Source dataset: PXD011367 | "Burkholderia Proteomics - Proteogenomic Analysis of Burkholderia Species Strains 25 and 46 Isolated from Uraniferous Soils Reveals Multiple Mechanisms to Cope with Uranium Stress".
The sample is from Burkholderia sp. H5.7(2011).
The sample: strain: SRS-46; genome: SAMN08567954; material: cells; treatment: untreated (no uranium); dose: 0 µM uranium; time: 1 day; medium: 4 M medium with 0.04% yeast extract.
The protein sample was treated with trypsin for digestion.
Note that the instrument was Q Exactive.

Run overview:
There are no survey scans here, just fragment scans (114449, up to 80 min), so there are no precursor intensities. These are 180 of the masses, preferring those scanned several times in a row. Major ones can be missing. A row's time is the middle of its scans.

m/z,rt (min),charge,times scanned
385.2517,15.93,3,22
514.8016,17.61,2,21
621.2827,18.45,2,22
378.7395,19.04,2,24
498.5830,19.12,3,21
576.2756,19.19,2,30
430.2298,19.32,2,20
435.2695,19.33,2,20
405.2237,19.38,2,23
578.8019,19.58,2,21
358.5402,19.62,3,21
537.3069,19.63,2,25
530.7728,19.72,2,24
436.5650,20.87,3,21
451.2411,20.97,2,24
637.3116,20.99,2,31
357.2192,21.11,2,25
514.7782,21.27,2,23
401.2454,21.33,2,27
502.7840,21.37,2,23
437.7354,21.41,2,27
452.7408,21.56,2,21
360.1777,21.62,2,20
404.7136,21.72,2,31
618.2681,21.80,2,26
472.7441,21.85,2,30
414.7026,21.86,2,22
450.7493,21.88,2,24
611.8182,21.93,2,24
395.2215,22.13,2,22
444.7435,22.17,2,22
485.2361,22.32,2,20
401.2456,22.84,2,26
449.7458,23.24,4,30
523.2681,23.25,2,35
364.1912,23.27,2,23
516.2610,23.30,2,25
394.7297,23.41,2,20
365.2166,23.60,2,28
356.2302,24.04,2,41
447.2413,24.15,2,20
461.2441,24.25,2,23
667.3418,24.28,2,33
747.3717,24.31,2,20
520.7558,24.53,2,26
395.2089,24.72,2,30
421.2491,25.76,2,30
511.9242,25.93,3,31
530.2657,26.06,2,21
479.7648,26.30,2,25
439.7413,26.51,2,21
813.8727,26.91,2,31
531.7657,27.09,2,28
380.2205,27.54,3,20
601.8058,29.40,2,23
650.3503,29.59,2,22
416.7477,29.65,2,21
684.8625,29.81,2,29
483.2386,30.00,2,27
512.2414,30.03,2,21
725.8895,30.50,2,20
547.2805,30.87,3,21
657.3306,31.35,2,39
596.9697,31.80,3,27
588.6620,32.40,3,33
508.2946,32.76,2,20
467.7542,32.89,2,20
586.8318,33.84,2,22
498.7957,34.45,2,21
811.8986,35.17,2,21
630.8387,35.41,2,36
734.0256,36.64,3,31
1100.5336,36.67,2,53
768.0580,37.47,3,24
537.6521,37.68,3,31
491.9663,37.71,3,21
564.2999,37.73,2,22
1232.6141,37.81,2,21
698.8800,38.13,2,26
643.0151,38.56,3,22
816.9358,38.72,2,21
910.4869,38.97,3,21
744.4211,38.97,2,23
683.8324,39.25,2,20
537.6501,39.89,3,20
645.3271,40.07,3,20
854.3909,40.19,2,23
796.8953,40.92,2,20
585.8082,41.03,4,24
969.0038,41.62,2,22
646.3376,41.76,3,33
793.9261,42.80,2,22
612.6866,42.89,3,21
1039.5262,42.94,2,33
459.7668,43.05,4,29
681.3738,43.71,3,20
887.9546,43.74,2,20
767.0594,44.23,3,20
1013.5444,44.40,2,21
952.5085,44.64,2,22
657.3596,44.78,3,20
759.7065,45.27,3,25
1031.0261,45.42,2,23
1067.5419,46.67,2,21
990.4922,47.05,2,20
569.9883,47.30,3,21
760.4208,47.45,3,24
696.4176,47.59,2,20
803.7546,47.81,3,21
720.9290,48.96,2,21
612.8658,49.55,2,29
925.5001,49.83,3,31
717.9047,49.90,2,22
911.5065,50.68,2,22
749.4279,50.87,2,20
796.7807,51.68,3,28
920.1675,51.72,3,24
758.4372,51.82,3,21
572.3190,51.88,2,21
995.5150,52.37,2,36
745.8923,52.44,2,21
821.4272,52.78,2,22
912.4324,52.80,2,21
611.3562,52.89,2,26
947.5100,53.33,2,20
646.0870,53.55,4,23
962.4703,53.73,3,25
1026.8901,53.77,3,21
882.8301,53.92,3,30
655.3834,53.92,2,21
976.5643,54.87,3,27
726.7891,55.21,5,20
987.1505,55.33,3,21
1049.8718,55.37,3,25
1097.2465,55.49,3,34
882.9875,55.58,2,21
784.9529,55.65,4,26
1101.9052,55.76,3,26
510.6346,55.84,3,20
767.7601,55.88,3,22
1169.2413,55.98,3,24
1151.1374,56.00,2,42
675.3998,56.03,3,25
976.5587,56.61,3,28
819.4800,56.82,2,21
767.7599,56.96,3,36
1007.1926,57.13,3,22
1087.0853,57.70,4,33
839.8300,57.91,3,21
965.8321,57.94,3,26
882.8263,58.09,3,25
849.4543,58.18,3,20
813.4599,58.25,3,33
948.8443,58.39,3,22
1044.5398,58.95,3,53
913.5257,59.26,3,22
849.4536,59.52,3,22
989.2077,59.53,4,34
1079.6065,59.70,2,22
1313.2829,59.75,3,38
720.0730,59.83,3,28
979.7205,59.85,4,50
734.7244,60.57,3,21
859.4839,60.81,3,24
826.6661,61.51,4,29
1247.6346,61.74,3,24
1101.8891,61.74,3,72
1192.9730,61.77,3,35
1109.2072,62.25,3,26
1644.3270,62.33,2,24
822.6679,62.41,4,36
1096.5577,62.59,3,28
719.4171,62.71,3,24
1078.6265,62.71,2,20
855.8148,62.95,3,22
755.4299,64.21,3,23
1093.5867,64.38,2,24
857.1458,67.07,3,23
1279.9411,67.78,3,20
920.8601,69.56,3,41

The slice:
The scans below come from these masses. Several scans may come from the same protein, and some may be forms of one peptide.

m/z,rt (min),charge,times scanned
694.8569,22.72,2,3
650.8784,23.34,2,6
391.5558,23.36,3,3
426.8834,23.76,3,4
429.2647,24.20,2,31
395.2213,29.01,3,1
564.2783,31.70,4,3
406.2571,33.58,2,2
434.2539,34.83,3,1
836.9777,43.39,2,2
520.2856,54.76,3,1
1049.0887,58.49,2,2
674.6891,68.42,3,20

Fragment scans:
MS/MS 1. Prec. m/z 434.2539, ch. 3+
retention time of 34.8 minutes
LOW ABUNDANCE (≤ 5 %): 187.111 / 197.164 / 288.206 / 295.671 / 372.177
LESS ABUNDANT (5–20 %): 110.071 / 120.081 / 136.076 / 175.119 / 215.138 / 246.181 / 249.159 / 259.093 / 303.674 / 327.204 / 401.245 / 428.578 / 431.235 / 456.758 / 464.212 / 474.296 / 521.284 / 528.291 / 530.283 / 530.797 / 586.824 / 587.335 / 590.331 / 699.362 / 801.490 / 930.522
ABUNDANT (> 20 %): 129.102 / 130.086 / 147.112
Peaks accounted for:
y1+ 147.112
y2+ 246.181
y4+ 474.296
y8+ 801.490
y8++ 401.245
y9+ 930.522
y10++ 530.283
y11++ 586.824
b7+ 699.362
b10++ 528.291
y1-H2O+ 129.102
y1-NH3+ 130.086
y9-H2O++ 456.758
y10-H2O++ 521.284
precursor-NH3+++ 428.578
LEE internal 372.177
Peptide call: KLEEAGAKVEVK, almost certain

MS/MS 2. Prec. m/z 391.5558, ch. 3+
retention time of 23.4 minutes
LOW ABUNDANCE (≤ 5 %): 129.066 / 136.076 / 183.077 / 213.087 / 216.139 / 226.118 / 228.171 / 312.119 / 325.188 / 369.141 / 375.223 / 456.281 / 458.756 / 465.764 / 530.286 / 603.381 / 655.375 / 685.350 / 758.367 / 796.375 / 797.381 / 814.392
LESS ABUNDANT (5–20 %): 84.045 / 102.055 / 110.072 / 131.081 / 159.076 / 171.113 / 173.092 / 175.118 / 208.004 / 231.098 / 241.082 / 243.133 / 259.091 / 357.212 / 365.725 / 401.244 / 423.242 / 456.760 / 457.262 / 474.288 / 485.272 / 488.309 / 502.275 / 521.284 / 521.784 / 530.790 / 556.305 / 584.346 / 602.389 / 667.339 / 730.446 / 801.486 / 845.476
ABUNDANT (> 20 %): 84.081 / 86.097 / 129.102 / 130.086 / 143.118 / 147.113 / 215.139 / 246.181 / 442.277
Compared with scan 1, the neutral mass is about 128.09 Da lighter. The peaks in common include scan 1's y1+, y2+, y4+, y8+, y8++ and y10++.
Peaks accounted for:
y1+ 147.113
y2+ 246.181
y3+ 375.223
y4+ 474.288
y5+ 602.389
y7+ 730.446
y7++ 365.725
y8+ 801.486
y8++ 401.244
y9++ 465.764
y10++ 530.286
b2+ 243.133
y1-H2O+ 129.102
y1-NH3+ 130.086
y2-H2O+ 228.171
y3-H2O+ 357.212
y4-H2O+ 456.281
y4-NH3+ 457.262
y9-H2O++ 456.760
y10-H2O++ 521.284
a2+ 215.139
AG internal 129.066
EE-CO internal 231.098
EE-H2O internal 241.082
EE internal 259.091
immonium E-H2O 84.045
immonium K-NH3 84.081
immonium L/I 86.097
immonium E 102.055
y10-H2O++ 13C 521.784
Peptide call: LEEAGAKVEVK, almost certain

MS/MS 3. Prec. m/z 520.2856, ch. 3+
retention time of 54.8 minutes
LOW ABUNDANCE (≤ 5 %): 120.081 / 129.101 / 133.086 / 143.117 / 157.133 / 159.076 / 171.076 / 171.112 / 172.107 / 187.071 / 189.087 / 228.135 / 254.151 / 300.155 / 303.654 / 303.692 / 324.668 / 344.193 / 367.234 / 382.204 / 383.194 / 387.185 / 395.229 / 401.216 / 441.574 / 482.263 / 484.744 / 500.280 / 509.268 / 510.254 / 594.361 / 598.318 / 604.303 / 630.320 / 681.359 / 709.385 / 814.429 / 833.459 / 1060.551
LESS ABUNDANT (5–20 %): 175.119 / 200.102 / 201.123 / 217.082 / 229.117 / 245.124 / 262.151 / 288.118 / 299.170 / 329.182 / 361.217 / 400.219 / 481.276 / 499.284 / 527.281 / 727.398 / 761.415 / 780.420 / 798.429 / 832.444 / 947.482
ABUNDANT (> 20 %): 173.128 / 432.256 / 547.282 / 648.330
Peaks accounted for:
y1+ 175.119
y2+ 262.151
y3+ 361.217
y4+ 432.256
y5+ 547.282
y6+ 648.330
y6++ 324.668
y7+ 761.415
y8+ 832.444
y9+ 947.482
y10+ 1060.551
b2+ 201.123
b3+ 329.182
b4+ 400.219
b5+ 499.284
b7+ 727.398
b8+ 798.429
y2-NH3+ 245.124
y3-NH3+ 344.193
y3-H2O++ 172.107
y6-H2O+ 630.320
y8-H2O+ 814.429
b4-H2O+ 382.204
b4-NH3+ 383.194
b5-H2O+ 481.276
b5-NH3+ 482.263
b6-H2O+ 594.361
b7-H2O+ 709.385
b8-H2O+ 780.420
a2+ 173.128
AV-CO internal 143.117
DA-CO internal 159.076
AV internal 171.112
DA internal 187.071
TD-CO internal 189.087
QA internal 200.102
TD internal 217.082
VQ internal 228.135
LD internal 229.117
TDA internal 288.118
VQA internal 299.170
LDA internal 300.155
TDAV internal 387.185
Peptide call: TVQAVLDAITDAVSR, almost certain

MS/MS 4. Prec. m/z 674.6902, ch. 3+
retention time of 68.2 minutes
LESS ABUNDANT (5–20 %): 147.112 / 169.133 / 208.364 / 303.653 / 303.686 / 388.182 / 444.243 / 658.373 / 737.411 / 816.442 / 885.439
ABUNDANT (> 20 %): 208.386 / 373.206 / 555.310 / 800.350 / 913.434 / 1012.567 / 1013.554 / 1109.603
Peaks accounted for: none
Peptide call: no confident match

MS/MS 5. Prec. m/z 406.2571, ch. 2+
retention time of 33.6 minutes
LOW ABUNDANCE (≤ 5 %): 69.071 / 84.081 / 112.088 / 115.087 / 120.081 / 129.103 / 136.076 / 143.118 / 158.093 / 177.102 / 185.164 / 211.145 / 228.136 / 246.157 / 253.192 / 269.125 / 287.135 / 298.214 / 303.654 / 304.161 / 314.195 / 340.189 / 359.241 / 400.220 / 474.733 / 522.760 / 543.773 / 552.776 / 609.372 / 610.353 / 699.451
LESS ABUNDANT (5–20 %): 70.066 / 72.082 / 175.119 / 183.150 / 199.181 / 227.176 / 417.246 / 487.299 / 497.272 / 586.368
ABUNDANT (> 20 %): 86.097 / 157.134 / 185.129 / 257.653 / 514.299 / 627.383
Peaks accounted for:
y1+ 175.119
y2+ 304.161
y3+ 417.246
y4+ 514.299
y4++ 257.653
y5+ 627.383
y5++ 314.195
b2+ 185.129
b3+ 298.214
y1-NH3+ 158.093
y2-NH3+ 287.135
y3-NH3+ 400.220
y4-NH3+ 497.272
y5-H2O+ 609.372
y5-NH3+ 610.353
a2+ 157.134
LP-CO internal 183.150
IL-CO internal 199.181
LP internal 211.145
IL internal 227.176
PLE internal 340.189
immonium P 70.066
immonium L/I 86.097
immonium R-NH3 112.088
Peptide call: AILPLER, about even; or ALLPLER, about even

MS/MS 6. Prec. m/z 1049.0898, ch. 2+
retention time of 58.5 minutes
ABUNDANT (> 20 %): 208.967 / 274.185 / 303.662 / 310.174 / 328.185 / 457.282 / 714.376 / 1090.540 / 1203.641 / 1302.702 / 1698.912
Peaks accounted for:
y2+ 274.185
y11+ 1302.702
y15+ 1698.912
Peptide call: ILTALPDASQQTWLLTAVR, about even

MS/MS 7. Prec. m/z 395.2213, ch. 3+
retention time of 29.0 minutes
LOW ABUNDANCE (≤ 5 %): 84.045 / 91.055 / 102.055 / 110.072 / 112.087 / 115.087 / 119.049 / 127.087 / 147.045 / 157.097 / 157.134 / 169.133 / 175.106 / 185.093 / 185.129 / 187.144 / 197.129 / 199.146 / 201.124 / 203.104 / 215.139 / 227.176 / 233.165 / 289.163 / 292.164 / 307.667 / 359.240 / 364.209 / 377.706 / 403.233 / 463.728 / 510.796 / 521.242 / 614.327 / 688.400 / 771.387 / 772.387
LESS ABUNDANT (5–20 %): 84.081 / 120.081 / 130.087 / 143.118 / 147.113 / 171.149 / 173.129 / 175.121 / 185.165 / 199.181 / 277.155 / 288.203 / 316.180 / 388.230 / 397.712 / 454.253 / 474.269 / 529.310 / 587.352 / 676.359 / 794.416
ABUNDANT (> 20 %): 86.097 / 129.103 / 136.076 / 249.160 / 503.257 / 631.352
Peaks accounted for:
y1+ 175.121
y2+ 289.163
y3+ 388.230
y4+ 503.257
y5+ 631.352
y5++ 316.180
y6+ 794.416
y6++ 397.712
y7++ 454.253
y8++ 510.796
b2+ 277.155
y5-NH3+ 614.327
y5-NH3++ 307.667
a2+ 249.160
LL-CO internal 199.181
LL internal 227.176
YK internal 292.164
immonium K-NH3 84.081
immonium L/I 86.097
immonium R-NH3 112.087
immonium Y 136.076
Peptide call: YLLYKDVNR, almost certain

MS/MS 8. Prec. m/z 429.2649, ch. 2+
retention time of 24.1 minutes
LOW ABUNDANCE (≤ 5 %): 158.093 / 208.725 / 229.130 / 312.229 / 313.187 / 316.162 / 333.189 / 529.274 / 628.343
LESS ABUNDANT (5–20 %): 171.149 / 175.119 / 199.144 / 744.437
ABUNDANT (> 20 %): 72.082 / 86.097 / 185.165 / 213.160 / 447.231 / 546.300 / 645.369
Peaks accounted for:
y1+ 175.119
y5+ 447.231
y6+ 546.300
y7+ 645.369
b2+ 213.160
b3+ 312.229
y1-NH3+ 158.093
y6-NH3+ 529.274
y7-NH3+ 628.343
a2+ 185.165
VV-CO internal 171.149
VV internal 199.144
immonium V 72.082
immonium L/I 86.097
Peptide call: VLVVGAGSR, more likely than not

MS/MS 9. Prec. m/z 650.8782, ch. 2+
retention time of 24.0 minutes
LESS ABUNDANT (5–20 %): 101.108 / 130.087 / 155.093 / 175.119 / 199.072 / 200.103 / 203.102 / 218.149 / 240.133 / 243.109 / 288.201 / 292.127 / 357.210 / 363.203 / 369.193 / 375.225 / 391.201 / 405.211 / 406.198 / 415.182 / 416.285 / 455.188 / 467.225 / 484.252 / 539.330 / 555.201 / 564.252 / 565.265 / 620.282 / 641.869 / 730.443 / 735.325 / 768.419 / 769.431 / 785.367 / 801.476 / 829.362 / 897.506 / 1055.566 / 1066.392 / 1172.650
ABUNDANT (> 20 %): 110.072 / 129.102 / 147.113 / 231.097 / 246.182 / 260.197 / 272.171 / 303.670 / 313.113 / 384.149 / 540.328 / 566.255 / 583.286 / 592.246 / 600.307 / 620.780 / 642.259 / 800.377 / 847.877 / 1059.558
Same neutral mass as scan 1, in a different charge state, but 11 min earlier. Recurring here: that scan's y1+, y2+ and y8+.
Peaks accounted for:
y1+ 147.113
y2+ 246.182
y3+ 375.225
y7+ 730.443
y8+ 801.476
y10+ 1059.558
y11+ 1172.650
b10+ 1055.566
y1-H2O+ 129.102
y1-NH3+ 130.087
y3-H2O+ 357.210
a1+ 101.108
precursor-H2O++ 641.869
Peptide call: KLEEAGAKVEVK, almost certain

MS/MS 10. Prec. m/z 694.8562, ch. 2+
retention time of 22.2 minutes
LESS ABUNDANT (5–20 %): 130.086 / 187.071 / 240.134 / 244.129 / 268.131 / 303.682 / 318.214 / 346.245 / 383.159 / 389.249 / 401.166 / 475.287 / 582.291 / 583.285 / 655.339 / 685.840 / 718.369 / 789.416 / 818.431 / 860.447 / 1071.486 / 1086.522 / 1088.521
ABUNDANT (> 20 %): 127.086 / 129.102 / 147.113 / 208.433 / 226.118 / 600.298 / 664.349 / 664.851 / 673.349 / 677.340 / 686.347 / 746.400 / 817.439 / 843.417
Peaks accounted for:
y1+ 147.113
y2+ 318.214
y3+ 389.249
y6+ 718.369
y7+ 789.416
y8+ 860.447
b2+ 187.071
b4+ 401.166
b6+ 600.298
b11+ 1071.486
y1-H2O+ 129.102
y1-NH3+ 130.086
y8-NH3+ 843.417
b3-H2O+ 268.131
b4-H2O+ 383.159
b6-H2O+ 582.291
precursor-H2O++ 685.840
precursor-NH3++ 686.347
Peptide call: EGVDKAAAEEAK(carb)K, more likely than not

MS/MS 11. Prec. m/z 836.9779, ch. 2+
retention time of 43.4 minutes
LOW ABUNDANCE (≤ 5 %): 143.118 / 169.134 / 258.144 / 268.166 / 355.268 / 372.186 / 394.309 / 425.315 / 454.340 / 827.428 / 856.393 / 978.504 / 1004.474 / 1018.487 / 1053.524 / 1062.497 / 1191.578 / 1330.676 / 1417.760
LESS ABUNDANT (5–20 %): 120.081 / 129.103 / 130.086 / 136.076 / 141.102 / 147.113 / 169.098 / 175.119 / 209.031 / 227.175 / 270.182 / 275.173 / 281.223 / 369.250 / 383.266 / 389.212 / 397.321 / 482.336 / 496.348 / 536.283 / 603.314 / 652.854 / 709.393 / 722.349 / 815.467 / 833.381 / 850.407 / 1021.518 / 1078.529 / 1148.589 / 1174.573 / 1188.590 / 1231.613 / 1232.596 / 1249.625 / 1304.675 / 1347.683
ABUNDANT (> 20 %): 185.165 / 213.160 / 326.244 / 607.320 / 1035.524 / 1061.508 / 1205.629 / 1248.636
Peaks accounted for: none
Peptide call: unassigned

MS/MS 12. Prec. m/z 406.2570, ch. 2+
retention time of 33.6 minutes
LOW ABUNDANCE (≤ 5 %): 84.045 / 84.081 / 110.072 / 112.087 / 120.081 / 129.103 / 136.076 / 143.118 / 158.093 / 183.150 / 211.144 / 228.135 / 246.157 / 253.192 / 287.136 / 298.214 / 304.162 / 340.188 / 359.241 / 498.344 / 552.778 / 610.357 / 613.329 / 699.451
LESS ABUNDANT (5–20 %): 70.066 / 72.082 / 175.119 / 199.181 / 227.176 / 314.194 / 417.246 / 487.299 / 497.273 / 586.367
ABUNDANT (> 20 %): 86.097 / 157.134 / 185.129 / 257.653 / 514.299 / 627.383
Peaks accounted for:
y1+ 175.119
y2+ 304.162
y3+ 417.246
y4+ 514.299
y4++ 257.653
y5+ 627.383
y5++ 314.194
b2+ 185.129
b3+ 298.214
y1-NH3+ 158.093
y2-NH3+ 287.136
y4-NH3+ 497.273
y5-NH3+ 610.357
a2+ 157.134
LP-CO internal 183.150
IL-CO internal 199.181
LP internal 211.144
IL internal 227.176
PLE internal 340.188
immonium P 70.066
immonium E-H2O 84.045
immonium L/I 86.097
immonium R-NH3 112.087
Peptide call: AILPLER, about even; or ALLPLER, about even

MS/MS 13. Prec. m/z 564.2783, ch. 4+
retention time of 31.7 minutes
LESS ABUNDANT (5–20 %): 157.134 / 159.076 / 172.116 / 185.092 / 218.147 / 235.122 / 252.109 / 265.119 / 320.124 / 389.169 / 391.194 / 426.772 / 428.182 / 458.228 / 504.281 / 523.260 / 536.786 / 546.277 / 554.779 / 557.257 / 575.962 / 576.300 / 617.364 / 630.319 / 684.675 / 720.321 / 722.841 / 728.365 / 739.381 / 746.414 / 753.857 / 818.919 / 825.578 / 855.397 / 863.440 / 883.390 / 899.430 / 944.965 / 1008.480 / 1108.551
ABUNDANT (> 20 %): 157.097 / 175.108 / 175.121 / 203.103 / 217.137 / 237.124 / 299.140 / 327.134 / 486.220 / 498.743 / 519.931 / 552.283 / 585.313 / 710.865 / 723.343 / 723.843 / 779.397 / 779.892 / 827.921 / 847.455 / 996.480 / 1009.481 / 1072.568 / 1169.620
Peaks accounted for: none
Peptide call: no peptide assigned

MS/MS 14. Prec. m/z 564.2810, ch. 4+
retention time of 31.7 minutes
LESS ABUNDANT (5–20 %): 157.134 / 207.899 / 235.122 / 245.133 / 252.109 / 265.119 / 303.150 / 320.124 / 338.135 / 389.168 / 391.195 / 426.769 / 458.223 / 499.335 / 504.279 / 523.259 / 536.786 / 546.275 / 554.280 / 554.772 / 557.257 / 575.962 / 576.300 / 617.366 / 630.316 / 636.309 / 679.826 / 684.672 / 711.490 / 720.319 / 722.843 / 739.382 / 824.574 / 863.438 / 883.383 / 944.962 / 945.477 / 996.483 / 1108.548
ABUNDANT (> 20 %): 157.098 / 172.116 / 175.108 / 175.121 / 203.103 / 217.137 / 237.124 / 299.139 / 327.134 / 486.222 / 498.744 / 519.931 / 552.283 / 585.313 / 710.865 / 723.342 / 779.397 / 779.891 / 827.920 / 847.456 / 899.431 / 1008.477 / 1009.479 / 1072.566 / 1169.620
Peaks accounted for: none
Peptide call: unknown

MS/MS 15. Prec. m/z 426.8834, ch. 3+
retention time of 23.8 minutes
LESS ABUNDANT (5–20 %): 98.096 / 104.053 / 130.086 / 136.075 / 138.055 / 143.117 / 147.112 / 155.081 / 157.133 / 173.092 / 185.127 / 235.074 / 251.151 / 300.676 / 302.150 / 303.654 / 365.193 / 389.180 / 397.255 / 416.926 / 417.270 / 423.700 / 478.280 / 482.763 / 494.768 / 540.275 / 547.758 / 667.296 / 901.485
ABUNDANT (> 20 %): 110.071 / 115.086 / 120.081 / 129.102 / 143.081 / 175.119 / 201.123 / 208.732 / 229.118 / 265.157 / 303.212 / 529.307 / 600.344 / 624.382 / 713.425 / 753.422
Peaks accounted for:
y1+ 175.119
y2+ 303.212
y4+ 529.307
y4++ 265.157
y5+ 600.344
y5++ 300.676
y6+ 713.425
y8+ 901.485
y9++ 494.768
b2+ 143.081
a2+ 115.086
LA-CO internal 157.133
LA internal 185.127
M(ox)S internal 235.074
GML internal 302.150
immonium M 104.053
Peptide call: AAM(ox)SGMLAPEKR as its M+1 isotope, highly likely

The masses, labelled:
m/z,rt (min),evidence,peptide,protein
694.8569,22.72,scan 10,EGVDKAAAEEAK(carb)K (uncertain),"rplL, if the peptide is right"
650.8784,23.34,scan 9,KLEEAGAKVEVK,rplL
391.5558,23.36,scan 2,LEEAGAKVEVK,rplL
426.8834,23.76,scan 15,AAM(ox)SGMLAPEKR as its M+1 isotope,infB
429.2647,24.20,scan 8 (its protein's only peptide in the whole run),VLVVGAGSR (uncertain),"Uncharacterized protein (A0A106QC46), if the peptide is right (rests on one peptide)"
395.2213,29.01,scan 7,YLLYKDVNR,Cupin type-2 domain-containing protein (A0A0J5WTX5)
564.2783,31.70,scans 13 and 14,no label,-
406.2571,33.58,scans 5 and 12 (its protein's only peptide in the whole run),AILPLER (I or L uncertain),cheB1 (rests on one peptide)
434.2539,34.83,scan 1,KLEEAGAKVEVK,rplL
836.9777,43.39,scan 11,no label,-
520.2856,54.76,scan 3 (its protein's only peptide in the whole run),TVQAVLDAITDAVSR,DNA-binding protein (A0A1B4LIL7) (rests on one peptide)
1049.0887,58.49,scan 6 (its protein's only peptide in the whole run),ILTALPDASQQTWLLTAVR (uncertain),"Site-specific integrase (A0AB74D2V2), if the peptide is right (rests on one peptide)"
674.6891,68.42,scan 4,no label,-

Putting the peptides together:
- Scans 1, 2 and 9: 2 peptides of Large ribosomal subunit protein bL12 (rplL, A0A104EZI5, Burkholderia ubonensis). These scans cover residues 113-124 of its 124 residues. Scan 10 may belong here too.